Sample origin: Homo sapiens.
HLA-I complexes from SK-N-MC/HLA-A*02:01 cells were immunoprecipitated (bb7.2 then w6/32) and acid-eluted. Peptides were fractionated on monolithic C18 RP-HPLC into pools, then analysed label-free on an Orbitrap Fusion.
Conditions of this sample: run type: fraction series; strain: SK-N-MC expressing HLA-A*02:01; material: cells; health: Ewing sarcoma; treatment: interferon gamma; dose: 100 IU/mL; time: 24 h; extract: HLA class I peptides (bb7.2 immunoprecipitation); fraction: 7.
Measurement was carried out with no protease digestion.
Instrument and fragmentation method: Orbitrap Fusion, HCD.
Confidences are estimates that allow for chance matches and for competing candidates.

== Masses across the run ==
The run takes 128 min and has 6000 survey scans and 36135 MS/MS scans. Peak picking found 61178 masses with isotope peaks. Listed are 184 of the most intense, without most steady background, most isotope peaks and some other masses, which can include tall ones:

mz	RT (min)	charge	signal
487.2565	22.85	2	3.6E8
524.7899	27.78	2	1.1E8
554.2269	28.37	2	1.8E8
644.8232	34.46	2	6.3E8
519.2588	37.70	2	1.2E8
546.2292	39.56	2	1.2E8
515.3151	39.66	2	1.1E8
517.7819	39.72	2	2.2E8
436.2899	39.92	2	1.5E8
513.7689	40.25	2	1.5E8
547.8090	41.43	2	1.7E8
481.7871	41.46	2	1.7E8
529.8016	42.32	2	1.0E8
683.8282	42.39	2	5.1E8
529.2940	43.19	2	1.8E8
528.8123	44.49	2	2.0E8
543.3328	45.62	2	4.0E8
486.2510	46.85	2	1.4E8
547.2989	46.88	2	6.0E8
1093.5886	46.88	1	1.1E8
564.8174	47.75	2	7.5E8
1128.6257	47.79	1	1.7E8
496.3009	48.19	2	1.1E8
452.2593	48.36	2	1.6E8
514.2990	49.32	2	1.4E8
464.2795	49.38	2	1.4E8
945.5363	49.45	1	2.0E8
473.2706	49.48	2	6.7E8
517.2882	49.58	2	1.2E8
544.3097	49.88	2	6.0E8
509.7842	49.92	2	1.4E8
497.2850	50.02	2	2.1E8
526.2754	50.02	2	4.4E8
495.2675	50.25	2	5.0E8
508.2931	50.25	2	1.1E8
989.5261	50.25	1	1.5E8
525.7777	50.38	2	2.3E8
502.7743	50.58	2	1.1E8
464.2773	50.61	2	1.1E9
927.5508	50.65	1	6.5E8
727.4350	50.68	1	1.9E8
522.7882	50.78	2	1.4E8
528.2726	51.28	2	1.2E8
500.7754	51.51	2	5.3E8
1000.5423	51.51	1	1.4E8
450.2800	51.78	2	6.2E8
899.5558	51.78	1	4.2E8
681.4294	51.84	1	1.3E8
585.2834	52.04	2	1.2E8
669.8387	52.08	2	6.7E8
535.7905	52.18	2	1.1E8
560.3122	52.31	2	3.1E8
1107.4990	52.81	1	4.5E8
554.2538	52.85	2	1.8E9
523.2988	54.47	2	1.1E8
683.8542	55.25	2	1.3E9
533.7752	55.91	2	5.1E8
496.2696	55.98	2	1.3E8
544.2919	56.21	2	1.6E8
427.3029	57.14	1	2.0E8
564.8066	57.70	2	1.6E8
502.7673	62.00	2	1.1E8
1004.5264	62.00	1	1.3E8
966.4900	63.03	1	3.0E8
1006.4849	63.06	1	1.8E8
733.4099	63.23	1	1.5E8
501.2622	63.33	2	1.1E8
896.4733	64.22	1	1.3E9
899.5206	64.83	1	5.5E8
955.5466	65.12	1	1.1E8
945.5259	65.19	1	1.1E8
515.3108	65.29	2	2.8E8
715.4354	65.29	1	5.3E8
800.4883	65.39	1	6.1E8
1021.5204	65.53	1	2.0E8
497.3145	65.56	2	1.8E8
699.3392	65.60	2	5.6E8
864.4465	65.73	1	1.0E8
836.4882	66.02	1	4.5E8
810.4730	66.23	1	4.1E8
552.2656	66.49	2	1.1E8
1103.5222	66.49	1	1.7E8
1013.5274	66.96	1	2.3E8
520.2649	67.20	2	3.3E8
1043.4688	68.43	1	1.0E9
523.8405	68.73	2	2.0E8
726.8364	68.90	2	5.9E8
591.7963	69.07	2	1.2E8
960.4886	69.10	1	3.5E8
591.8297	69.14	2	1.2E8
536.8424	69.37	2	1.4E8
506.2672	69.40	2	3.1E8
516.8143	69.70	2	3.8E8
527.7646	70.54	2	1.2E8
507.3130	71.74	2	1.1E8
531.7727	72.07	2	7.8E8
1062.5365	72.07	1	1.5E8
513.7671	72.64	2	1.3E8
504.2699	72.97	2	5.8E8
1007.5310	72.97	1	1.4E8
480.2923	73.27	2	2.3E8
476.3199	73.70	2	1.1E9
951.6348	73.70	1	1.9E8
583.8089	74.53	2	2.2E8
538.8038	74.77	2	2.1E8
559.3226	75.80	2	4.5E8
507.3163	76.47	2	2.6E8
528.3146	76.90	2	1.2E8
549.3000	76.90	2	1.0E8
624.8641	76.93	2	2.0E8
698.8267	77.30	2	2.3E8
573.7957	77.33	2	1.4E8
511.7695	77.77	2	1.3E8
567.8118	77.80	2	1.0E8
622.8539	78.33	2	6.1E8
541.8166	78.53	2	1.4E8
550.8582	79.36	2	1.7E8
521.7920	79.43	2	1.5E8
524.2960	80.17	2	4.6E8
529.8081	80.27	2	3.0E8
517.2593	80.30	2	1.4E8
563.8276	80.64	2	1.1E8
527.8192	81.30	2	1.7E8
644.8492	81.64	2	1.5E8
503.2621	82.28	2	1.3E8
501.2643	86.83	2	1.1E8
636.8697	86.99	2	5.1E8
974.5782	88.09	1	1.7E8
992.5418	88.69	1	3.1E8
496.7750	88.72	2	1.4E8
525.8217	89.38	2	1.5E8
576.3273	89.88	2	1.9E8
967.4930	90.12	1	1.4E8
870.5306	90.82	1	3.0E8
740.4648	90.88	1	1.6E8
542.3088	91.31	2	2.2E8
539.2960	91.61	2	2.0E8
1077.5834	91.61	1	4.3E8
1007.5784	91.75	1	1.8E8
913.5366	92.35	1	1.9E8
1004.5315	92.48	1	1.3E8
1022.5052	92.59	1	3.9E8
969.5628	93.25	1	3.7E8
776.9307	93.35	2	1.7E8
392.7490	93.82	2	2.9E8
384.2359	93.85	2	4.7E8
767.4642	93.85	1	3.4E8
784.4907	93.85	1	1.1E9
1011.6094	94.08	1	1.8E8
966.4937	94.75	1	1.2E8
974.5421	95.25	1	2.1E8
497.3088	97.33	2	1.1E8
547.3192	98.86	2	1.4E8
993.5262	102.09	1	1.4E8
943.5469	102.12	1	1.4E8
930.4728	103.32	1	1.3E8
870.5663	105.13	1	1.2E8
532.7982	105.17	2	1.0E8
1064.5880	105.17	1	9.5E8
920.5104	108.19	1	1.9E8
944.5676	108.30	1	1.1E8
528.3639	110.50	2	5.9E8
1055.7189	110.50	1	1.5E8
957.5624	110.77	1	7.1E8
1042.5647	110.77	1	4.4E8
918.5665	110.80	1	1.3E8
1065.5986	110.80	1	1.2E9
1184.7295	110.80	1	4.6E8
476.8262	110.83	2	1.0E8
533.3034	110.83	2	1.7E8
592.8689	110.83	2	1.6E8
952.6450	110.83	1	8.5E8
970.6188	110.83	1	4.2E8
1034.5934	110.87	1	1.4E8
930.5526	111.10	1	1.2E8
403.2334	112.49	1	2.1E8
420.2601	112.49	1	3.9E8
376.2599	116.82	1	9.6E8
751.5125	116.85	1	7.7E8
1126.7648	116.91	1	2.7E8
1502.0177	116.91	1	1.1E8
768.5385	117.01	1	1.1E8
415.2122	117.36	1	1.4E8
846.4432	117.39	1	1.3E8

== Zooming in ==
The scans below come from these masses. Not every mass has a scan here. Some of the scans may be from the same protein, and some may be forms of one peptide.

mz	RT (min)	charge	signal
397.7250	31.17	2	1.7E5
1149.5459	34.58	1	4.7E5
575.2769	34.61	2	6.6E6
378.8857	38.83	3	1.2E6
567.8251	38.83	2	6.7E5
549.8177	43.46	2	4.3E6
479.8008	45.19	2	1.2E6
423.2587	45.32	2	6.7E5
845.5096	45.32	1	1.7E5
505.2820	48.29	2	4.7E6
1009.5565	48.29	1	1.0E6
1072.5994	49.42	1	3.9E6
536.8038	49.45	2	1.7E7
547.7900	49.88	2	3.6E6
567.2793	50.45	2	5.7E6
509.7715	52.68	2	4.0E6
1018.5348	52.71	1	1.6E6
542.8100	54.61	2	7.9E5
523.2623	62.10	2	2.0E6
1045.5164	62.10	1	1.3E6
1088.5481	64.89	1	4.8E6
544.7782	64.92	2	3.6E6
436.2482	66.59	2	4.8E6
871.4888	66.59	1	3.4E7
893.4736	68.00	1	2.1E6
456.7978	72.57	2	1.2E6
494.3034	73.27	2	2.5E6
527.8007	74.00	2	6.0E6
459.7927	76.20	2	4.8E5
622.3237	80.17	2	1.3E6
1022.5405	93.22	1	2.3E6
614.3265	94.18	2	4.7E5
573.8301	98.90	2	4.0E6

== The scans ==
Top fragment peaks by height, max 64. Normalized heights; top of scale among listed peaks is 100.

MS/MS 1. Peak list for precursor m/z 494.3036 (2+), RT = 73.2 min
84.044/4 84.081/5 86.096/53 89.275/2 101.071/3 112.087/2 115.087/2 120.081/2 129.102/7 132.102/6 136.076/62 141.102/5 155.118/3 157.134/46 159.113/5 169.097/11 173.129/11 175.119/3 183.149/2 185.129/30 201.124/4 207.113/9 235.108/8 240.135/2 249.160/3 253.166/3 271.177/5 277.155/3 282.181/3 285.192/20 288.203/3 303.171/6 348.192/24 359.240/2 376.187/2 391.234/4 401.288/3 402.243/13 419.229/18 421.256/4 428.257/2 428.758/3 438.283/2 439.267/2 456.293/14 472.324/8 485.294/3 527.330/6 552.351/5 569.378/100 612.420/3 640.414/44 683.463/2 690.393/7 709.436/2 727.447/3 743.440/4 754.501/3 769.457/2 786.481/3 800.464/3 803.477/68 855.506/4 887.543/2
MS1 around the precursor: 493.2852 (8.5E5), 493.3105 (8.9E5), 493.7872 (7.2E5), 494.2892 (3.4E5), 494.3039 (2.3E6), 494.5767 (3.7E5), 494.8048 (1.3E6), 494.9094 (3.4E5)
Identified fragments: 132.10 y1, 288.20 y2, 401.29 y3, 472.32 y4, 569.38 y5, 285.19 y5++, 640.41 y6, 803.48 y7, 402.24 y7++, 185.13 b2, 348.19 b3, 419.23 b4, 428.76 b8++, 271.18 y2-NH3, 552.35 y5-NH3, 157.13 a2, 391.23 a4, 485.29 prec-H2O++, 141.10 int(AP-CO), 169.10 int(AP), 207.11 int(YA-CO), 235.11 int(YA), 240.14 int(APA), 249.16 int(LY-CO), 277.16 int(LY), 282.18 int(PAL), 438.28 int(PALR), 86.10 immonium L/I, 112.09 immonium R-NH3, 136.08 immonium Y
Sequence: ALYAPALRL, very strong, 99%
From: Putative uncharacterized protein LINC02693 (LINC02693, A8MQB3)

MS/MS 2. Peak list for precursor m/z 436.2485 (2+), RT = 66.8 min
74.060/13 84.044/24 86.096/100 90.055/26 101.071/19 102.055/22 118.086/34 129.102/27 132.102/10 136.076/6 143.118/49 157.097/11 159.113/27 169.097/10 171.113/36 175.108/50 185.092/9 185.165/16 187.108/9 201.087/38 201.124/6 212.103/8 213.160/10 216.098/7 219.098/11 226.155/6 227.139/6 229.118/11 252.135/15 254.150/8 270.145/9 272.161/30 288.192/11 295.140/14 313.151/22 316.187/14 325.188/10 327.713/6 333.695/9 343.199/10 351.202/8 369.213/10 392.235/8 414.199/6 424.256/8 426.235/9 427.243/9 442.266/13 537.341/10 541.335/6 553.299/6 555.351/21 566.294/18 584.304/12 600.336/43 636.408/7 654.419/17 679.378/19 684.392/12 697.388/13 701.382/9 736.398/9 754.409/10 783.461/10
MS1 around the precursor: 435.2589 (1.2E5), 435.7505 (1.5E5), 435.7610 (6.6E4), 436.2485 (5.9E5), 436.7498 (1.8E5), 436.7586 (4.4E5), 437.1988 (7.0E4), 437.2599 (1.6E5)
Identified fragments: 118.09 y1, 175.11 y2, 288.19 y3, 600.34 y6, 701.38 y7, 171.11 b2, 272.16 b3, 369.21 b4, 584.30 b6, 697.39 b7, 754.41 b8, 157.10 y2-H2O, 254.15 b3-H2O, 351.20 b4-H2O, 566.29 b6-H2O, 679.38 b7-H2O, 736.40 b8-H2O, 143.12 a2, 427.24 prec-H2O++, 185.09 int(PS), 216.10 int(SQ), 295.14 int(PSQ-H2O), 313.15 int(PSQ), 414.20 int(TPSQ), 426.24 int(PSQI), 74.06 immonium T, 84.04 immonium Q-NH3, 86.10 immonium L/I, 101.07 immonium Q
Sequence: GLTPSQIGV, very strong, 99%
From: Small ribosomal subunit protein uS15 (RPS13, P62277)

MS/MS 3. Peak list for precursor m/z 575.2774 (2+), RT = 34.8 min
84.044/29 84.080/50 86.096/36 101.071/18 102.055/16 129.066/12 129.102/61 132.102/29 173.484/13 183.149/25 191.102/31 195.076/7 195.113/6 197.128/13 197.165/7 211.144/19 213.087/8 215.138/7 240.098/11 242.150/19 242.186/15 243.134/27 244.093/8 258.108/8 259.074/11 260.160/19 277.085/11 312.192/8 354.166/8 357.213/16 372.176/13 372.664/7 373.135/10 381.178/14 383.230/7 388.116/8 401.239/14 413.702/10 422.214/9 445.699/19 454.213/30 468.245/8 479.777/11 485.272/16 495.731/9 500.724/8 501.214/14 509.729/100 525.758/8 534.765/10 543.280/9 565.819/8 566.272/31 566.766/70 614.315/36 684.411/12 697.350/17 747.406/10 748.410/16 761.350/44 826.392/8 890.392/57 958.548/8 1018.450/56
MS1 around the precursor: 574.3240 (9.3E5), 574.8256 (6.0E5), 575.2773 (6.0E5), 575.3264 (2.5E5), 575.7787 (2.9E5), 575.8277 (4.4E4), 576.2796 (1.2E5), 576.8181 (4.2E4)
Identified fragments: 132.10 y1, 260.16 y2, 242.19 b2, 357.21 b3, 485.27 b4, 614.32 b5, 761.35 b6, 381.18 b6++, 890.39 b7, 445.70 b7++, 1018.45 b8, 509.73 b8++, 242.15 y2-H2O, 243.13 y2-NH3, 372.18 y3-NH3, 468.25 b4-NH3, 697.35 b6-CH4SO, 372.66 b6-NH3++, 826.39 b7-CH4SO, 500.72 b8-H2O++, 501.21 b8-NH3++, 543.28 prec-CH4SO++, 566.27 prec-H2O++, 566.77 prec-NH3++, 240.10 int(QE-H2O), 244.09 int(DQ), 258.11 int(QE), 259.07 int(EM(ox)-H2O), 277.09 int(EM(ox)), 373.14 int(DQE), 84.04 immonium E-H2O, 84.08 immonium K-NH3, 86.10 immonium L/I, 101.07 immonium Q, 102.06 immonium E
Sequence: KLDQEM(ox)EQL, very strong, 99%
From: DNA repair protein RAD50 (RAD50, Q92878)

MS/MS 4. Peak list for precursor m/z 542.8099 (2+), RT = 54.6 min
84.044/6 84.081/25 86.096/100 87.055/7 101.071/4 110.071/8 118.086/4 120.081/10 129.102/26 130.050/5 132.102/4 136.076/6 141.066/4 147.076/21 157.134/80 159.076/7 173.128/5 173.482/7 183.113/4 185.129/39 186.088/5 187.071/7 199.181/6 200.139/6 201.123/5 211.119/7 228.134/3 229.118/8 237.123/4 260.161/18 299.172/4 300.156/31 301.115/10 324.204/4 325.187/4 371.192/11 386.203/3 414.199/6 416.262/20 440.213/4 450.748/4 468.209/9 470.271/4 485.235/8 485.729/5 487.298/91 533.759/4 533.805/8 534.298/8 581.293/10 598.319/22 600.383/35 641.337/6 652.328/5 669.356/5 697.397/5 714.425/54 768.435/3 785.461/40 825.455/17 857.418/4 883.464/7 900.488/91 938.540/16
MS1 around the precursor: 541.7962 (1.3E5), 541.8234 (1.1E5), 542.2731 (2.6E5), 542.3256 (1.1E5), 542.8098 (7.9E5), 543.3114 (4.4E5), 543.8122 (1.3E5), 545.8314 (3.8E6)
Identified fragments: 147.08 y1, 260.16 y2, 416.26 y3, 487.30 y4, 600.38 y5, 714.43 y6, 785.46 y7, 900.49 y8, 450.75 y8++, 185.13 b2, 300.16 b3, 371.19 b4, 485.24 b5, 598.32 b6, 669.36 b7, 825.46 b8, 938.54 b9, 130.05 y1-NH3, 470.27 y4-NH3, 697.40 y6-NH3, 768.44 y7-NH3, 883.46 y8-NH3, 468.21 b5-NH3, 581.29 b6-NH3, 652.33 b7-NH3, 157.13 a2, 533.81 prec-H2O++, 534.30 prec-NH3++, 159.08 int(DA-CO), 186.09 int(AN), 187.07 int(DA), 200.14 int(NI-CO), 201.12 int(LD-CO), 228.13 int(NI), 229.12 int(LD), 299.17 int(ANI), 301.12 int(DAN), 414.20 int(LDAN), 84.04 immonium Q-NH3, 86.10 immonium L/I, 87.06 immonium N, 101.07 immonium Q
Sequence: ALDANIARLQ, very strong, 99%
From: Coiled-coil domain-containing protein 14 (CCDC14, Q49A88)

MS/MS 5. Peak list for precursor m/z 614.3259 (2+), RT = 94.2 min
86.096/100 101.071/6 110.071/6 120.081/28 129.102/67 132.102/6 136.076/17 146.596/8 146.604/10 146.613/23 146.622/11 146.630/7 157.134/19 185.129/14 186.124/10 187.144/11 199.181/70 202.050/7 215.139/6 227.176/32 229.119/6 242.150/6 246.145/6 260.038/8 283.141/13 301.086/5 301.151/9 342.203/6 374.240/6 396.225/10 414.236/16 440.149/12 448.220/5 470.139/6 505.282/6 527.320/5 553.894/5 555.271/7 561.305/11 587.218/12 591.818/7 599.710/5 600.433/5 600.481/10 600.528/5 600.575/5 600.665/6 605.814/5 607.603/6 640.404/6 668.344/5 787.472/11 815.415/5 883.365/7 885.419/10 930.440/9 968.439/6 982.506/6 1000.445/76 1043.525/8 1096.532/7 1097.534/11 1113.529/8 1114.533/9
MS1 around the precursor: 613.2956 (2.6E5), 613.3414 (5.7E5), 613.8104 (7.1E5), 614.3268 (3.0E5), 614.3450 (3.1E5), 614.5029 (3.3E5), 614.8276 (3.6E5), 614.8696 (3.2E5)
Identified fragments: 132.10 y1, 246.15 y2, 374.24 y3, 505.28 y4, 668.34 y5, 815.42 y6, 930.44 y7, 1043.53 y8, 185.13 b2, 982.51 b8, 229.12 y2-NH3, 157.13 a2, 605.81 prec-NH3++, 342.20 int(LLD), 86.10 immonium L/I, 120.08 immonium F, 136.08 immonium Y
Sequence: ALLDFYMKNI, very strong, 99%
From: Stalled ribosome sensor GCN1 (GCN1, Q92616)

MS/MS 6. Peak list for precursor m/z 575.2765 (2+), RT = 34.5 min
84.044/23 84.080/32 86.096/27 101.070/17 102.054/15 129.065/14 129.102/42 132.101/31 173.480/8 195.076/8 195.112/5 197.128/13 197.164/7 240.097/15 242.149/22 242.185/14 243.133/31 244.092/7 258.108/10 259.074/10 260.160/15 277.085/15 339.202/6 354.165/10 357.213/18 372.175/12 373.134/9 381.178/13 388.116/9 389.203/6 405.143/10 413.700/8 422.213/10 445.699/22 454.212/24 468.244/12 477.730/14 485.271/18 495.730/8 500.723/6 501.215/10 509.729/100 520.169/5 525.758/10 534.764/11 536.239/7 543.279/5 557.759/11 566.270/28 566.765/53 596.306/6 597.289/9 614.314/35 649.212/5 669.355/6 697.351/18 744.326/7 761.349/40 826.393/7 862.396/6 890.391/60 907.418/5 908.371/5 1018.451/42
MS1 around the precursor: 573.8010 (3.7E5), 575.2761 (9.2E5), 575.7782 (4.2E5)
Same precursor as scan 3 and at about the same time. Recurring here: scan 3's b6, b6++, b7, b7++, b8, b8++, y1 and y2.
Identified fragments: 132.10 y1, 260.16 y2, 389.20 y3, 536.24 y4, 908.37 y7, 242.19 b2, 357.21 b3, 485.27 b4, 614.31 b5, 761.35 b6, 381.18 b6++, 890.39 b7, 445.70 b7++, 1018.45 b8, 509.73 b8++, 242.15 y2-H2O, 243.13 y2-NH3, 372.18 y3-NH3, 339.20 b3-H2O, 468.24 b4-NH3, 596.31 b5-H2O, 597.29 b5-NH3, 697.35 b6-CH4SO, 744.33 b6-NH3, 826.39 b7-CH4SO, 500.72 b8-H2O++, 501.22 b8-NH3++, 862.40 a7, 543.28 prec-CH4SO++, 566.27 prec-H2O++, 566.77 prec-NH3++, 240.10 int(QE-H2O), 244.09 int(DQ), 258.11 int(QE), 259.07 int(EM(ox)-H2O), 277.09 int(EM(ox)), 373.13 int(DQE), 405.14 int(QEM(ox)), 520.17 int(DQEM(ox)), 84.04 immonium E-H2O, 84.08 immonium K-NH3, 86.10 immonium L/I, 101.07 immonium Q, 102.05 immonium E
Sequence: KLDQEM(ox)EQL, very strong, 99%
From: DNA repair protein RAD50 (RAD50, Q92878)

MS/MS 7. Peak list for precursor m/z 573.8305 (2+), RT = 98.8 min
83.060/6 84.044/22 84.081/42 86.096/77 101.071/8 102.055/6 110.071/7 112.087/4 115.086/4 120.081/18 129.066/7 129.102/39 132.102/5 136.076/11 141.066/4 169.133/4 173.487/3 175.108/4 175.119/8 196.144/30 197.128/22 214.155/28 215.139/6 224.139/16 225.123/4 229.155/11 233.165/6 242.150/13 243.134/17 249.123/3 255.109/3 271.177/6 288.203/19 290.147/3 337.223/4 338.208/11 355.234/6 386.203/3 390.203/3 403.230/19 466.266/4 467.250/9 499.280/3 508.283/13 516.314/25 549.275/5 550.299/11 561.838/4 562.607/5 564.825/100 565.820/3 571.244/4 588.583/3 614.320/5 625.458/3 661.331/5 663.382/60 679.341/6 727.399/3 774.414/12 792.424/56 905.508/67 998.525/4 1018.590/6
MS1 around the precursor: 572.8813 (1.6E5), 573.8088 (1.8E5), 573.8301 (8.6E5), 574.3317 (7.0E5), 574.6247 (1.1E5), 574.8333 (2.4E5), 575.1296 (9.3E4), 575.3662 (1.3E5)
Identified fragments: 132.10 y1, 288.20 y2, 403.23 y3, 516.31 y4, 663.38 y5, 792.42 y6, 905.51 y7, 1018.59 y8, 242.15 b2, 355.23 b3, 508.28 b8++, 271.18 y2-NH3, 386.20 y3-NH3, 774.41 y6-H2O, 224.14 b2-H2O, 225.12 b2-NH3, 337.22 b3-H2O, 338.21 b3-NH3, 466.27 b4-H2O, 467.25 b4-NH3, 614.32 b5-NH3, 727.40 b6-NH3, 998.53 b8-NH3, 101.07 a1, 214.16 a2, 564.83 prec-H2O++, 215.14 int(LE-CO), 243.13 int(LE), 390.20 int(LEF), 84.04 immonium E-H2O, 86.10 immonium L/I, 102.06 immonium E, 112.09 immonium R-NH3, 120.08 immonium F
Sequence: QLLEFLDRL, very strong, 99%
From: Tetratricopeptide repeat protein 5 (TTC5, Q8N0Z6)

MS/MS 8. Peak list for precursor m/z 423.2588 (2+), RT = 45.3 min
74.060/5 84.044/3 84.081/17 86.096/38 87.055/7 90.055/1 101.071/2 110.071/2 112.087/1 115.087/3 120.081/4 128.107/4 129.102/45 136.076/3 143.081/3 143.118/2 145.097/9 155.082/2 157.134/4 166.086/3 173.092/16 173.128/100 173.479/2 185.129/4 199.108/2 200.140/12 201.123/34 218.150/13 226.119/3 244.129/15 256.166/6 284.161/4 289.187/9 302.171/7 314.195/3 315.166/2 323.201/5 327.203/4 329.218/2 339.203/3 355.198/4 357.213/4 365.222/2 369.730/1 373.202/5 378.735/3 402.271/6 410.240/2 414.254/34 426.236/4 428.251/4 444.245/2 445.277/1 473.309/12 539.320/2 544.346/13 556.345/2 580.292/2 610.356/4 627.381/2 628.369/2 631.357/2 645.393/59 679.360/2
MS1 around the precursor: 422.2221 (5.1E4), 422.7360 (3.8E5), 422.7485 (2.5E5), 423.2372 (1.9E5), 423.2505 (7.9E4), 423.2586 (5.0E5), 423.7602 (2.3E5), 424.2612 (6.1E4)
Identified fragments: 90.06 y1, 218.15 y2, 289.19 y3, 402.27 y4, 473.31 y5, 544.35 y6, 645.39 y7, 323.20 y7++, 201.12 b2, 302.17 b3, 444.25 b5, 628.37 b7, 378.74 b8++, 200.14 y2-H2O, 627.38 y7-H2O, 314.20 y7-H2O++, 284.16 b3-H2O, 355.20 b4-H2O, 426.24 b5-H2O, 539.32 b6-H2O, 610.36 b7-H2O, 369.73 b8-H2O++, 173.13 a2, 414.25 prec-H2O++, 115.09 int(AA-CO), 143.08 int(AA), 145.10 int(TA-CO), 155.08 int(TA-H2O), 157.13 int(AL-CO), 173.09 int(TA), 185.13 int(AL), 226.12 int(TAA-H2O), 244.13 int(TAA), 256.17 int(AAL), 327.20 int(AALA), 357.21 int(LTAA), 74.06 immonium T, 84.08 immonium K-NH3, 86.10 immonium L/I
Sequence: SLTAALAKA, very strong, 99%
From: Kinesin-like protein KIF13B (KIF13B, Q9NQT8)

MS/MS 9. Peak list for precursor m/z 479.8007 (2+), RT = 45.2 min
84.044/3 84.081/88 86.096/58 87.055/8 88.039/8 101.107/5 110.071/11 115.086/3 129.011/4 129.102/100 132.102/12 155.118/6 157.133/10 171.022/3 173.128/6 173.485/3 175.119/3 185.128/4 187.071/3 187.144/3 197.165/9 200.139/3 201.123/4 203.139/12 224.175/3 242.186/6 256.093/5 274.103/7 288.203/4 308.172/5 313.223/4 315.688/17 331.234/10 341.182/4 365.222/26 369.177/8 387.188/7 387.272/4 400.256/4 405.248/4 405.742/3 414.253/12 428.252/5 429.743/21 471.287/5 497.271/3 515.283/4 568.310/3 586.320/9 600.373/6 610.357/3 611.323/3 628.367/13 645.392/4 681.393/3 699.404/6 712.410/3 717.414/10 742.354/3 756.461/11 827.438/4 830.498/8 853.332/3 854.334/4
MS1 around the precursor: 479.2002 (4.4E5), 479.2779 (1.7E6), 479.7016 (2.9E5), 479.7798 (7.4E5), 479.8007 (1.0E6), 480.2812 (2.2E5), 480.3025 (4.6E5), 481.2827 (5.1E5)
Identified fragments: 132.10 y1, 203.14 y2, 331.23 y3, 717.41 y7, 830.50 y8, 242.19 b2, 313.22 b3, 428.25 b4, 515.28 b5, 628.37 b6, 756.46 b7, 414.25 b8++, 185.13 y2-H2O, 699.40 y7-H2O, 224.18 b2-H2O, 497.27 b5-H2O, 610.36 b6-H2O, 405.25 b8-H2O++, 405.74 b8-NH3++, 101.11 a1, 400.26 a4, 600.37 a6, 471.29 prec-NH3++, 256.09 int(ADS-H2O), 274.10 int(ADS), 387.19 int(LADS), 84.08 immonium K-NH3, 86.10 immonium L/I, 88.04 immonium D
Sequence: KLADSIKAI, very strong, 99%
From: TPR and ankyrin repeat-containing protein 1 (TRANK1, O15050)

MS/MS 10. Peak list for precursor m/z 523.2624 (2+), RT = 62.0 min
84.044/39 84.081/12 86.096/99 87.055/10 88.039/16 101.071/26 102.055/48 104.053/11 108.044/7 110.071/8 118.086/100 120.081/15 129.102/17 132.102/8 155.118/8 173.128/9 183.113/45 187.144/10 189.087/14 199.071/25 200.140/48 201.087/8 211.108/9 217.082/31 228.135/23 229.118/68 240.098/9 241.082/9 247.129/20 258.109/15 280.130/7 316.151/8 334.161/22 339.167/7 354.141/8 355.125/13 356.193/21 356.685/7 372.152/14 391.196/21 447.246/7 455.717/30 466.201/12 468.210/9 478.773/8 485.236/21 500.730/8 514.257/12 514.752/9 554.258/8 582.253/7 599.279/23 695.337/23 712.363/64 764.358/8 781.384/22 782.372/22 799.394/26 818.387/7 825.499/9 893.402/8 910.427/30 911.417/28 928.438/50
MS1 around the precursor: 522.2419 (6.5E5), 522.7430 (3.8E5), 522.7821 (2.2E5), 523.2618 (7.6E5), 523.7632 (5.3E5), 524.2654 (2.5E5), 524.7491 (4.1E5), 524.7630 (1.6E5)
Identified fragments: 118.09 y1, 247.13 y2, 334.16 y3, 447.25 y4, 818.39 y7, 228.14 b2, 356.19 b3, 485.24 b4, 599.28 b5, 712.36 b6, 799.39 b7, 928.44 b8, 229.12 y2-H2O, 316.15 y3-H2O, 211.11 b2-NH3, 339.17 b3-NH3, 468.21 b4-NH3, 582.25 b5-NH3, 695.34 b6-NH3, 781.38 b7-H2O, 782.37 b7-NH3, 910.43 b8-H2O, 911.42 b8-NH3, 87.06 a1, 200.14 a2, 514.26 prec-H2O++, 514.75 prec-NH3++, 189.09 int(SE-CO), 199.07 int(SE-H2O), 217.08 int(SE), 240.10 int(QE-H2O), 258.11 int(QE), 354.14 int(QEN-H2O), 372.15 int(QEN), 84.04 immonium E-H2O, 86.10 immonium L/I, 101.07 immonium Q, 102.06 immonium E
Sequence: NLQENLSEV, very strong, 99%
From: CAP-Gly domain-containing linker protein 1 (CLIP1, P30622)

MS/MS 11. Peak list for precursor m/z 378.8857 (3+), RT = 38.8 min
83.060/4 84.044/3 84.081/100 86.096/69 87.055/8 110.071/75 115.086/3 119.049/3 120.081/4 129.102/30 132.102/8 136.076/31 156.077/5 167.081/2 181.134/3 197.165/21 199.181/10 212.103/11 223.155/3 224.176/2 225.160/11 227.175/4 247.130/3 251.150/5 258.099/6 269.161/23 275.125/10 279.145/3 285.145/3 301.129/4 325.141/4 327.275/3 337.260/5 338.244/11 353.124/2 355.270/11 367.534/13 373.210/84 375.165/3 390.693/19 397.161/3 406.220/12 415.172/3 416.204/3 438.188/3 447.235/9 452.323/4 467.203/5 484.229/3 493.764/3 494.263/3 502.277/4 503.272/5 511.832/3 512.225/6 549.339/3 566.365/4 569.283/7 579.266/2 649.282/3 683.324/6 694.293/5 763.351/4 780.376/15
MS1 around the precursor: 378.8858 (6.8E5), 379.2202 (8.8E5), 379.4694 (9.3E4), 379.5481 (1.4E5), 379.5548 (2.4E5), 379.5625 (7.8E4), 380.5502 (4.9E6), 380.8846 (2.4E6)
Identified fragments: 132.10 y1, 269.16 y2, 406.22 y3, 569.28 y4, 285.15 y4++, 683.32 y5, 780.38 y6, 390.69 y6++, 447.24 y7++, 355.27 b3, 452.32 b4, 566.37 b5, 502.28 b8++, 251.15 y2-H2O, 763.35 y6-NH3, 224.18 b2-H2O, 225.16 b2-NH3, 337.26 b3-H2O, 338.24 b3-NH3, 549.34 b5-NH3, 493.76 b8-NH3++, 327.28 a3, 373.21 prec-NH3+++, 199.18 int(IL-CO), 212.10 int(PN), 227.18 int(IL), 247.13 int(HH-CO), 275.13 int(HH), 301.13 int(YH), 375.17 int(PNY), 415.17 int(NYH), 438.19 int(YHH), 512.23 int(PNYH), 649.28 int(PNYHH), 84.08 immonium K-NH3, 86.10 immonium L/I, 87.06 immonium N, 110.07 immonium H, 136.08 immonium Y, 494.26 b8-NH3++ 13C
Sequence: KILPNYHHL, very strong, 99%
From: Dynactin subunit 6 (DCTN6, O00399)

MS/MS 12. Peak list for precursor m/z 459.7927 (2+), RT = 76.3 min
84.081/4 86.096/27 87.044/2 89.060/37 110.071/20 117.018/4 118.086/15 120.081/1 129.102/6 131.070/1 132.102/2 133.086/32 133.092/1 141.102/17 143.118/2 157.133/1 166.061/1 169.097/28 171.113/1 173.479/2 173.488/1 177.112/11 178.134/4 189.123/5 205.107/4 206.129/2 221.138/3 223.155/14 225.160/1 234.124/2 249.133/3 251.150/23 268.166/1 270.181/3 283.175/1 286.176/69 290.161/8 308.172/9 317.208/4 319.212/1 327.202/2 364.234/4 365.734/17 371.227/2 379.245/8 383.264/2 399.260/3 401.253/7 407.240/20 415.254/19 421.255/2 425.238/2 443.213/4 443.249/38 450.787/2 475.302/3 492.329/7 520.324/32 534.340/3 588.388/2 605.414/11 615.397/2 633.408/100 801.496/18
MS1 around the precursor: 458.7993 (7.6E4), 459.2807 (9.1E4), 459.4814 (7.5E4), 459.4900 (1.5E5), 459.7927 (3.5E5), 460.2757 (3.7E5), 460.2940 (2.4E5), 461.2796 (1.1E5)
Identified fragments: 118.09 y1, 189.12 y2, 286.18 y3, 399.26 y4, 251.15 b2, 308.17 b3, 407.24 b4, 520.32 b5, 633.41 b6, 317.21 b6++, 365.73 b7++, 801.50 b8, 401.25 b8++, 171.11 y2-H2O, 268.17 y3-H2O, 290.16 b3-H2O, 615.40 b6-H2O, 223.16 a2, 379.25 a4, 492.33 a5, 605.41 a6, 450.79 prec-H2O++, 141.10 int(PA-CO), 169.10 int(PA), 270.18 int(LGV), 383.26 int(LGVI), 86.10 immonium L/I, 110.07 immonium H
Sequence: HLGVILPAV, very strong, 99%
From: Stalled ribosome sensor GCN1 (GCN1, Q92616)

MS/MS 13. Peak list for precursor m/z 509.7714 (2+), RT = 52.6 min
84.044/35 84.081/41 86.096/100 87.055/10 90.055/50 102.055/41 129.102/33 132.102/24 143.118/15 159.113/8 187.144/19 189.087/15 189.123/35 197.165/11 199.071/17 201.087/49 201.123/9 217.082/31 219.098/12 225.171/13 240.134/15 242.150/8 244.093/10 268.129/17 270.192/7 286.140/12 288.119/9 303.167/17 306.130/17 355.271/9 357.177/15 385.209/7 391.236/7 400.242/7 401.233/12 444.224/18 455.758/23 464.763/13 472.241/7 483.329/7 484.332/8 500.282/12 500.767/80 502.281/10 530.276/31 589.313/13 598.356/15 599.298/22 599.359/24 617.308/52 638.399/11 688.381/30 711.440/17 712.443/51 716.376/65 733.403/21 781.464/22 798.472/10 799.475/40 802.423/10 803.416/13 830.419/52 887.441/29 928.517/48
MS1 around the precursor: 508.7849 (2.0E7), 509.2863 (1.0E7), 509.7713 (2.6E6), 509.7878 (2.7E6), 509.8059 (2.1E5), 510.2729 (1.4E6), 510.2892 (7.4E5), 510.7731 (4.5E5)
Identified fragments: 132.10 y1, 189.12 y2, 303.17 y3, 270.19 b2, 401.23 b3, 530.28 b4, 617.31 b5, 716.38 b6, 830.42 b7, 887.44 b8, 444.22 b8++, 286.14 y3-NH3, 385.21 y4-NH3, 472.24 y5-NH3, 599.30 b5-H2O, 502.28 a4, 589.31 a5, 688.38 a6, 802.42 a7, 500.77 prec-H2O++, 84.04 immonium E-H2O, 86.10 immonium L/I, 87.06 immonium N, 102.06 immonium E
Sequence: RIMESVNGL, very strong, 99%
From: Superkiller complex protein 2 (SKIC2, Q15477)
Probably co-isolated: KLLQDISEA/2 at m/z 508.78, with 90.06 y1, 219.10 y2, 306.13 y3, 355.27 b3, 483.33 b4, 598.36 b5, 711.44 b6, 798.47 b7

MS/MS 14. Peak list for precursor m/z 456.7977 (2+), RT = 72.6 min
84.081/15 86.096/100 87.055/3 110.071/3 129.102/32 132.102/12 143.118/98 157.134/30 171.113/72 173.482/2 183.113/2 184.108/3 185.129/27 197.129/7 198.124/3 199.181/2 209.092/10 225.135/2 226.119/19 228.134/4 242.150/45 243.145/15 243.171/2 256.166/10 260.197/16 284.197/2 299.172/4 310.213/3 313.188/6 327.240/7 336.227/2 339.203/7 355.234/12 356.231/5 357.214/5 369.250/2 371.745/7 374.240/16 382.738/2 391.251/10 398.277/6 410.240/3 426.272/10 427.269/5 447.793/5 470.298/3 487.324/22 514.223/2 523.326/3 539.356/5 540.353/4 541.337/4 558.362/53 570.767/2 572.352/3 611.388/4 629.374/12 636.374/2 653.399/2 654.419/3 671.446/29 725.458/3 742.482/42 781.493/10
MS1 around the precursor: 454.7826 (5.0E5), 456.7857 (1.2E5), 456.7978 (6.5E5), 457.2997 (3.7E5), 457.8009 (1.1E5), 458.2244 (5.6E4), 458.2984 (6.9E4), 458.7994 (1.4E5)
Identified fragments: 132.10 y1, 260.20 y2, 374.24 y3, 487.32 y4, 558.36 y5, 671.45 y6, 336.23 y6++, 742.48 y7, 371.75 y7++, 171.11 b2, 242.15 b3, 355.23 b4, 426.27 b5, 539.36 b6, 653.40 b7, 781.49 b8, 391.25 b8++, 243.17 y2-NH3, 356.23 y3-H2O, 357.21 y3-NH3, 470.30 y4-NH3, 541.34 y5-NH3, 654.42 y6-NH3, 725.46 y7-NH3, 636.37 b7-NH3, 382.74 b8-NH3++, 143.12 a2, 327.24 a4, 398.28 a5, 447.79 prec-H2O++, 157.13 int(LA-CO), 185.13 int(LA), 228.13 int(LN), 243.15 int(NK), 256.17 int(ALA), 299.17 int(ALN), 369.25 int(LALA), 427.27 int(ALNK), 84.08 immonium K-NH3, 86.10 immonium L/I, 87.06 immonium N
Sequence: GLALALNKL, very strong, 99%
From: Stalled ribosome sensor GCN1 (GCN1, Q92616)

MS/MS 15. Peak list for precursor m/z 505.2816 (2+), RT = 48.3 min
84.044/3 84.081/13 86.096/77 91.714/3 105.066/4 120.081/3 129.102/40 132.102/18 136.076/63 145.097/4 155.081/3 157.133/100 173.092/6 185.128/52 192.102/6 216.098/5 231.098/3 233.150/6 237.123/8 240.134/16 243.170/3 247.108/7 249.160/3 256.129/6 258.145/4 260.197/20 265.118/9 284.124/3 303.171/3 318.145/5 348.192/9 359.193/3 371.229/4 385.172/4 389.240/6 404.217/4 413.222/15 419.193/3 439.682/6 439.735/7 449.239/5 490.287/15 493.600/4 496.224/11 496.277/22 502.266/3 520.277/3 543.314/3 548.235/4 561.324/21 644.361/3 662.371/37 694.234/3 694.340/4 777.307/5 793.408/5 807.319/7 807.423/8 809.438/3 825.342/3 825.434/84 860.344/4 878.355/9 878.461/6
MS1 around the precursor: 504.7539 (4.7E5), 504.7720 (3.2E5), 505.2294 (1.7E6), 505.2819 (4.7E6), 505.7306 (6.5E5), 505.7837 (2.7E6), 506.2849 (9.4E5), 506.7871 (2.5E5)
Identified fragments: 132.10 y1, 260.20 y2, 389.24 y3, 490.29 y4, 561.32 y5, 662.37 y6, 825.43 y7, 413.22 y7++, 185.13 b2, 348.19 b3, 449.24 b4, 520.28 b5, 878.46 b8, 439.74 b8++, 243.17 y2-NH3, 371.23 y3-H2O, 543.31 y5-H2O, 644.36 y6-H2O, 807.42 y7-H2O, 404.22 y7-H2O++, 502.27 b5-H2O, 157.13 a2, 496.28 prec-H2O++, 145.10 int(TA-CO), 155.08 int(TA-H2O), 173.09 int(TA), 231.10 int(TE), 237.12 int(YT-CO), 240.13 int(EK-H2O), 247.11 int(YT-H2O), 258.15 int(EK), 265.12 int(YT), 359.19 int(TEK), 84.04 immonium E-H2O, 84.08 immonium K-NH3, 86.10 immonium L/I, 136.08 immonium Y
Sequence: ALYTATEKL, very strong, 99%
From: CAP-Gly domain-containing linker protein 1 (CLIP1, P30622)

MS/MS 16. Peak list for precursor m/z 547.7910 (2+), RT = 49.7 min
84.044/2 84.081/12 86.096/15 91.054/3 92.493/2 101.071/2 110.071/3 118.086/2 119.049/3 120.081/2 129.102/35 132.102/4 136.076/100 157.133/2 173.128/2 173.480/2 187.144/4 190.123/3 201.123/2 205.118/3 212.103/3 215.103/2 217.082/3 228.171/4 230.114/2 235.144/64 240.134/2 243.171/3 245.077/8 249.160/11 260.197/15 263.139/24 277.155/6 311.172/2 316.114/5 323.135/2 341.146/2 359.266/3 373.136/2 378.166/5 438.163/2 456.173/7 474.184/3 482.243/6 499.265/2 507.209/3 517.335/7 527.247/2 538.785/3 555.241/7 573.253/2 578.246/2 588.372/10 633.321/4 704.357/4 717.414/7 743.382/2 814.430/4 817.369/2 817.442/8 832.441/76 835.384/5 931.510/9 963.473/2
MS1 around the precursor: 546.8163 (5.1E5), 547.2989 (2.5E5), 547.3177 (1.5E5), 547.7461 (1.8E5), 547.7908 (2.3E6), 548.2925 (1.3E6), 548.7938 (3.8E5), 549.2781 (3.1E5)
Identified fragments: 132.10 y1, 260.20 y2, 359.27 y3, 517.34 y5, 588.37 y6, 717.41 y7, 832.44 y8, 931.51 y9, 263.14 b2, 378.17 b3, 507.21 b4, 578.25 b5, 835.38 b8, 963.47 b9, 482.24 b9++, 243.17 y2-NH3, 814.43 y8-H2O, 817.37 b8-H2O, 235.14 a2, 538.79 prec-H2O++, 173.13 int(TV-CO), 201.12 int(TV), 212.10 int(AGT-H2O), 215.10 int(VD), 217.08 int(DE-CO), 228.17 int(VK), 230.11 int(AGT), 245.08 int(DE), 316.11 int(DEA), 373.14 int(DEAG), 84.04 immonium E-H2O, 84.08 immonium K-NH3, 86.10 immonium L/I, 136.08 immonium Y
Sequence: YVDEAGTVKL, very strong, 99%
From: Superkiller complex protein 2 (SKIC2, Q15477)

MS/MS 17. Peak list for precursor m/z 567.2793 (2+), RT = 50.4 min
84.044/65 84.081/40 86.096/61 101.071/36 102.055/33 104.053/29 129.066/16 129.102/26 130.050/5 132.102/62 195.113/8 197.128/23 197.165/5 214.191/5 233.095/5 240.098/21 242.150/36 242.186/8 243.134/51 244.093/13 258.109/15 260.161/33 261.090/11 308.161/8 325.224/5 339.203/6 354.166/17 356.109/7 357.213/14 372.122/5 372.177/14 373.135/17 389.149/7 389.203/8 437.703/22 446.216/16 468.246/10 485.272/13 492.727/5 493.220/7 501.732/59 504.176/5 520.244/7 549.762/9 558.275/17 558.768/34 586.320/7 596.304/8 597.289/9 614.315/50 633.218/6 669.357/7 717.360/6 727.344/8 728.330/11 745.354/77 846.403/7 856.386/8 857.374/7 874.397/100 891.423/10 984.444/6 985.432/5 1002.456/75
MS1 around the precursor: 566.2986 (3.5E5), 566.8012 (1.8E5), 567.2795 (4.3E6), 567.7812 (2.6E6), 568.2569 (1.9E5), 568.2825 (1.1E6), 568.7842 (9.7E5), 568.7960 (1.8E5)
Relative to scan 6, this peptide measures about 15.99 Da lighter. Shared peaks include that scan's b2, b3, b4, b5, y1, y2 and y3. Moved by the same mass, divided by the ion's charge: scan 6's b6 to 745.35, b7 to 874.40, b7++ to 437.70, b8 to 1002.46, b8++ to 501.73.
Identified fragments: 132.10 y1, 260.16 y2, 389.20 y3, 520.24 y4, 242.19 b2, 357.21 b3, 485.27 b4, 614.32 b5, 745.35 b6, 874.40 b7, 437.70 b7++, 1002.46 b8, 501.73 b8++, 242.15 y2-H2O, 243.13 y2-NH3, 372.18 y3-NH3, 339.20 b3-H2O, 468.25 b4-NH3, 596.30 b5-H2O, 597.29 b5-NH3, 727.34 b6-H2O, 728.33 b6-NH3, 856.39 b7-H2O, 857.37 b7-NH3, 984.44 b8-H2O, 985.43 b8-NH3, 492.73 b8-H2O++, 493.22 b8-NH3++, 214.19 a2, 586.32 a5, 717.36 a6, 846.40 a7, 558.28 prec-H2O++, 558.77 prec-NH3++, 233.10 int(EM-CO), 240.10 int(QE-H2O), 244.09 int(DQ), 258.11 int(QE), 261.09 int(EM), 373.14 int(DQE), 389.15 int(QEM), 504.18 int(DQEM), 84.04 immonium E-H2O, 84.08 immonium K-NH3, 86.10 immonium L/I, 101.07 immonium Q, 102.06 immonium E, 104.05 immonium M
Sequence: KLDQEMEQL, very strong, 99%
From: DNA repair protein RAD50 (RAD50, Q92878)

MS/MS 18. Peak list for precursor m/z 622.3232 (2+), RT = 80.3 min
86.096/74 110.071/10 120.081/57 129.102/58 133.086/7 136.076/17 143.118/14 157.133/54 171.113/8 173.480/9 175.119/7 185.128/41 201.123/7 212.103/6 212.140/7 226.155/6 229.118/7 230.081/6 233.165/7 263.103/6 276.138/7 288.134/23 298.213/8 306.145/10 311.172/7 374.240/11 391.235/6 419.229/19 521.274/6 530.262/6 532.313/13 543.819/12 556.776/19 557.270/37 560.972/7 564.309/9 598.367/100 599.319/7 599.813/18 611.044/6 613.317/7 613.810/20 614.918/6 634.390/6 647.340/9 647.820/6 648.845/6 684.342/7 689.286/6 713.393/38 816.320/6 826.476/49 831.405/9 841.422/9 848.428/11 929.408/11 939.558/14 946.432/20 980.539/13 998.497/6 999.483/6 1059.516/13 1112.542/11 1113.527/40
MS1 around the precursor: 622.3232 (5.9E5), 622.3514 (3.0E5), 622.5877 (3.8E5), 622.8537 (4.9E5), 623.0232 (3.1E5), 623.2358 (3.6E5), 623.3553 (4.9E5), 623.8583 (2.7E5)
Compared with scan 5, the neutral mass is about 15.99 Da heavier. The peaks in common include that scan's b2 and y3. Shifted by that mass: that scan's b8 to 998.50, y4 to 521.27, y5 to 684.34, y6 to 831.41, y7 to 946.43.
Identified fragments: 374.24 y3, 521.27 y4, 684.34 y5, 831.41 y6, 946.43 y7, 1059.52 y8, 530.26 y8++, 185.13 b2, 298.21 b3, 998.50 b8, 1112.54 b9, 556.78 b9++, 229.12 y2-NH3, 929.41 y7-NH3, 157.13 a2, 613.32 prec-H2O++, 613.81 prec-NH3++, 86.10 immonium L/I, 120.08 immonium F, 136.08 immonium Y
Sequence: ALLDFYM(ox)KNI, very strong, 99%
From: Stalled ribosome sensor GCN1 (GCN1, Q92616)

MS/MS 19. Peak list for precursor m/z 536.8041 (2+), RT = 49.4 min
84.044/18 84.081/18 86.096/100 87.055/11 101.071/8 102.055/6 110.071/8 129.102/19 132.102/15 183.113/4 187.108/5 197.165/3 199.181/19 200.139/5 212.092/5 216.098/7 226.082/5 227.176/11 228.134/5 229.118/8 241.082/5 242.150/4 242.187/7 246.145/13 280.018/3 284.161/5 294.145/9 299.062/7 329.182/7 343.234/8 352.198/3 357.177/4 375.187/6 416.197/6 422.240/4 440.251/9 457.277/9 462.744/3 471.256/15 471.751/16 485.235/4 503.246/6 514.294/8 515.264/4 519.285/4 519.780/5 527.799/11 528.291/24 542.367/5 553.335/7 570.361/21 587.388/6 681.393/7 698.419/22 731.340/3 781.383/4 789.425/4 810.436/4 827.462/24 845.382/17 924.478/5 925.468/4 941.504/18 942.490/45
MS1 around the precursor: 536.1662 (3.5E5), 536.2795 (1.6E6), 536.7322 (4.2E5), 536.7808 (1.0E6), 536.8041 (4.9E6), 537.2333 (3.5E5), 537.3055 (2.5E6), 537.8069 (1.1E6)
Identified fragments: 132.10 y1, 246.15 y2, 375.19 y3, 503.25 y4, 242.19 b2, 343.23 b3, 457.28 b4, 570.36 b5, 698.42 b6, 827.46 b7, 941.50 b8, 471.26 b8++, 228.13 y2-H2O, 229.12 y2-NH3, 357.18 y3-H2O, 485.24 y4-H2O, 440.25 b4-NH3, 553.34 b5-NH3, 681.39 b6-NH3, 810.44 b7-NH3, 924.48 b8-NH3, 462.74 b8-NH3++, 542.37 a5, 527.80 prec-H2O++, 528.29 prec-NH3++, 216.10 int(TN), 242.15 int(LQ), 329.18 int(LTN), 84.04 immonium E-H2O, 84.08 immonium K-NH3, 86.10 immonium L/I, 87.06 immonium N, 101.07 immonium Q, 102.06 immonium E
Sequence: KLTNLQENL, very strong, 99%
From: CAP-Gly domain-containing linker protein 1 (CLIP1, P30622)
Probably co-isolated: LLNSEVHM(ox)L/2 at m/z 536.28, with 227.18 b2, 416.20 y3, 515.26 y4, 731.34 y6, 845.38 y7

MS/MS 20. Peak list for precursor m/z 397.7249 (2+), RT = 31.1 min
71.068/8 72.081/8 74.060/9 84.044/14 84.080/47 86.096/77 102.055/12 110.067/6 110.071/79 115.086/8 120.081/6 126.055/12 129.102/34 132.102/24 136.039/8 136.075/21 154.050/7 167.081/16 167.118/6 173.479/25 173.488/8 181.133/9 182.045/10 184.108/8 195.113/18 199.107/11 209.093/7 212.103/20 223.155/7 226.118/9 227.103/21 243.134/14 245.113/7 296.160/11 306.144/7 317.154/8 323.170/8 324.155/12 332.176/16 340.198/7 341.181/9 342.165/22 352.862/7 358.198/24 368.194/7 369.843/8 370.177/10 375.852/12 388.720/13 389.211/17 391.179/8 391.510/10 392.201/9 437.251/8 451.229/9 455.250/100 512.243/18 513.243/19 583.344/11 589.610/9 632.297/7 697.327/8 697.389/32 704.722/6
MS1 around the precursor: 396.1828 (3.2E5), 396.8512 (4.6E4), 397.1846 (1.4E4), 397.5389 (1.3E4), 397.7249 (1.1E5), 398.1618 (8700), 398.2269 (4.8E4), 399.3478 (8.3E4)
Identified fragments: no assignments
Sequence: no confident match

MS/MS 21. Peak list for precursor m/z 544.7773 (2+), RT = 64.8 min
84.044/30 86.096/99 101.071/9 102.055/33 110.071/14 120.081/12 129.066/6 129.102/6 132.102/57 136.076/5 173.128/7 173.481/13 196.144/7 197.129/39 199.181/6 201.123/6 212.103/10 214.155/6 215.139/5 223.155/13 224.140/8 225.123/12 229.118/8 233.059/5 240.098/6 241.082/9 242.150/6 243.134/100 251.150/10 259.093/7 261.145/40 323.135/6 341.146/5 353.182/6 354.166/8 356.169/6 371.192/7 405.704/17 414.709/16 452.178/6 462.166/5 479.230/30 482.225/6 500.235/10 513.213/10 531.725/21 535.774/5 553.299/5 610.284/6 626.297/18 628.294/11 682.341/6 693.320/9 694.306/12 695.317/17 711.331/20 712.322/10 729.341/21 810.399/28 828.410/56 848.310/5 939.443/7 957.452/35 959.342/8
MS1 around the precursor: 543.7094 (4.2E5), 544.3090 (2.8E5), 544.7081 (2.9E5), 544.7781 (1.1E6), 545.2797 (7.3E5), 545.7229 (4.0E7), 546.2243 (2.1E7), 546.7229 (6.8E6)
Identified fragments: 132.10 y1, 261.15 y2, 242.15 b2, 371.19 b3, 500.24 b4, 628.29 b5, 729.34 b6, 828.41 b7, 957.45 b8, 243.13 y2-H2O, 224.14 b2-H2O, 225.12 b2-NH3, 353.18 b3-H2O, 354.17 b3-NH3, 482.23 b4-H2O, 610.28 b5-H2O, 711.33 b6-H2O, 810.40 b7-H2O, 939.44 b8-H2O, 101.07 a1, 214.16 a2, 535.77 prec-H2O++, 173.13 int(TV-CO), 201.12 int(TV), 229.12 int(VE), 241.08 int(EE-H2O), 259.09 int(EE), 84.04 immonium E-H2O, 86.10 immonium L/I, 102.06 immonium E
Sequence: QLEEQTVEL, very strong, 99%
From: DNA repair protein RAD50 (RAD50, Q92878)

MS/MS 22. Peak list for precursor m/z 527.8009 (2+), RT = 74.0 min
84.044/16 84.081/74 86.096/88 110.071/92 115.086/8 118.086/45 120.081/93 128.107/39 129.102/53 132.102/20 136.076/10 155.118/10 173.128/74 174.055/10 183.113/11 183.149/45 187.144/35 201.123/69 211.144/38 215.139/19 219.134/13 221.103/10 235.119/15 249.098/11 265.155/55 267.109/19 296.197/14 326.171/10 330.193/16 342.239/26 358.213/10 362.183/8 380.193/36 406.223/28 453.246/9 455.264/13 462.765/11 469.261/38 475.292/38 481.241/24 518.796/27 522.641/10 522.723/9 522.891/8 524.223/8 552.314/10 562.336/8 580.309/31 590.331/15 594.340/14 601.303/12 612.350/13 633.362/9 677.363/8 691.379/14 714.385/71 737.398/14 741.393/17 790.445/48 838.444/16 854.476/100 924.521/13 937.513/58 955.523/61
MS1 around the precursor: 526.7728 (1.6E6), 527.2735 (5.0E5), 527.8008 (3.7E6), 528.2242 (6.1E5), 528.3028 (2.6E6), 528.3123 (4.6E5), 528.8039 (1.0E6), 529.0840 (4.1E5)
Identified fragments: 118.09 y1, 265.16 y2, 475.29 y4, 612.35 y5, 741.39 y6, 854.48 y7, 955.52 y8, 201.12 b2, 580.31 b5, 677.36 b6, 790.45 b7, 937.51 b8, 469.26 b8++, 183.11 b2-H2O, 296.20 b3-H2O, 173.13 a2, 552.31 a5, 518.80 prec-H2O++, 183.15 int(PL-CO), 187.14 int(TL-CO), 211.14 int(PL), 215.14 int(TL), 235.12 int(HP), 249.10 int(EH-H2O), 267.11 int(EH), 358.21 int(PLF), 362.18 int(LEH-H2O), 380.19 int(LEH), 481.24 int(TLEH), 84.04 immonium E-H2O, 86.10 immonium L/I, 110.07 immonium H, 120.08 immonium F
Sequence: VTLEHPLFV, very strong, 99%
From: DNA (cytosine-5)-methyltransferase 3A (DNMT3A, Q9Y6K1)

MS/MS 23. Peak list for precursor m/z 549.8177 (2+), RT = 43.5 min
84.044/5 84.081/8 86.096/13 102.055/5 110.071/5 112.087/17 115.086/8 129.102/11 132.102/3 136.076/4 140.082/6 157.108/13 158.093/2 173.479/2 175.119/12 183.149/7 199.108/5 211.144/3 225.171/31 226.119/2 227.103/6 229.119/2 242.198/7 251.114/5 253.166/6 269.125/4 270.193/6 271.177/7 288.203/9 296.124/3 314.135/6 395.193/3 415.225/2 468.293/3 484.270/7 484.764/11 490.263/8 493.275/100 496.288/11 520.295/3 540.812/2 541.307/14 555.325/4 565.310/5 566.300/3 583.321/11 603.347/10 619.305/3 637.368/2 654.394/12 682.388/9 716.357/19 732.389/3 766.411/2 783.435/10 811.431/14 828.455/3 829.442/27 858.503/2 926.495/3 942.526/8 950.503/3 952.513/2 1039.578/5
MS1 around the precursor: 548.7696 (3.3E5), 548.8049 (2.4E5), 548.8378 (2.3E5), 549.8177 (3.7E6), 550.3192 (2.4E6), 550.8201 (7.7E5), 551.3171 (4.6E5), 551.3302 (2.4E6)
Identified fragments: 132.10 y1, 288.20 y2, 603.35 y5, 732.39 y6, 829.44 y7, 415.23 y7++, 942.53 y8, 270.19 b2, 496.29 b4, 583.32 b5, 682.39 b6, 811.43 b7, 484.27 b8++, 271.18 y2-NH3, 253.17 b2-NH3, 565.31 b5-H2O, 950.50 b8-NH3, 242.20 a2, 468.29 a4, 555.33 a5, 654.39 a6, 783.44 a7, 540.81 prec-H2O++, 541.31 prec-NH3++, 296.12 int(PES-H2O), 314.14 int(PES), 84.04 immonium E-H2O, 86.10 immonium L/I, 102.06 immonium E, 112.09 immonium R-NH3
Sequence: RLPESVERL, very strong, 99%
From: Flotillin-1 (FLOT1, O75955)

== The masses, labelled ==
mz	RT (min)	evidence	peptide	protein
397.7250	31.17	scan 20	unassigned	-
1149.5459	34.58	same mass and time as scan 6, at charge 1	KLDQEM(ox)EQL	RAD50
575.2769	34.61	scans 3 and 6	KLDQEM(ox)EQL	RAD50
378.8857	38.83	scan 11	KILPNYHHL	DCTN6
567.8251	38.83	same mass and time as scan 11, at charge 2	KILPNYHHL	DCTN6
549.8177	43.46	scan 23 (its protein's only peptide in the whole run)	RLPESVERL	FLOT1 (rests on one peptide)
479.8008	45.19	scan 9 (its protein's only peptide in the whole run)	KLADSIKAI	TRANK1 (rests on one peptide)
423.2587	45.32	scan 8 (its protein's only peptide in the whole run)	SLTAALAKA	KIF13B (rests on one peptide)
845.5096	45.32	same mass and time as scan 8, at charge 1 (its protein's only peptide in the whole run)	SLTAALAKA	KIF13B (rests on one peptide)
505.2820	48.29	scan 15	ALYTATEKL	CLIP1
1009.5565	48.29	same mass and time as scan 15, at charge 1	ALYTATEKL	CLIP1
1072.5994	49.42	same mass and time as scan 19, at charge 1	KLTNLQENL	CLIP1
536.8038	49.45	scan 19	KLTNLQENL	CLIP1
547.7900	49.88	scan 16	YVDEAGTVKL	SKIC2
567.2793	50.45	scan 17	KLDQEMEQL	RAD50
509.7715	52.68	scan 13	RIMESVNGL	SKIC2
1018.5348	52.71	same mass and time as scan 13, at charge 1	RIMESVNGL	SKIC2
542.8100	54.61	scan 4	ALDANIARLQ	CCDC14
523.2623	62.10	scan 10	NLQENLSEV	CLIP1
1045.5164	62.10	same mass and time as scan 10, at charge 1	NLQENLSEV	CLIP1
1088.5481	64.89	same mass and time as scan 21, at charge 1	QLEEQTVEL	RAD50
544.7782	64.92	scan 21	QLEEQTVEL	RAD50
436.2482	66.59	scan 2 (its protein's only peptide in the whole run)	GLTPSQIGV	RPS13 (rests on one peptide)
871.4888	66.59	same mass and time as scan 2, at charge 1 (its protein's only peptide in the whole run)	GLTPSQIGV	RPS13 (rests on one peptide)
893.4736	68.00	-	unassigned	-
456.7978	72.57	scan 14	GLALALNKL	GCN1
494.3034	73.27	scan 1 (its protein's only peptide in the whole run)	ALYAPALRL	LINC02693 (rests on one peptide)
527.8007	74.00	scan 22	VTLEHPLFV	DNMT3A
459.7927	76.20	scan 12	HLGVILPAV	GCN1
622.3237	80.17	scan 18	ALLDFYM(ox)KNI	GCN1
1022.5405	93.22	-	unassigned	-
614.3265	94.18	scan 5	ALLDFYMKNI	GCN1
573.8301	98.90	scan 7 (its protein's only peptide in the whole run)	QLLEFLDRL	TTC5 (rests on one peptide)

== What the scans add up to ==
- Scans 3, 6, 17 and 21: 2 peptides of DNA repair protein RAD50 (RAD50, Q92878). These scans cover residues 520-528 and 886-894 of its 1312 residues.
- Scans 5, 12, 14 and 18: 3 peptides of Stalled ribosome sensor GCN1 (GCN1, Q92616). These scans cover residues 222-231, 1236-1244 and 2108-2116 of its 2671 residues.
- Scans 10, 15 and 19: 3 peptides of CAP-Gly domain-containing linker protein 1 (CLIP1, P30622). These scans cover residues 590-598 and 831-842 of its 1438 residues.
- Scans 13 and 16: 2 peptides of Superkiller complex protein 2 (SKIC2, Q15477). These scans cover residues 828-836 and 1067-1076 of its 1246 residues.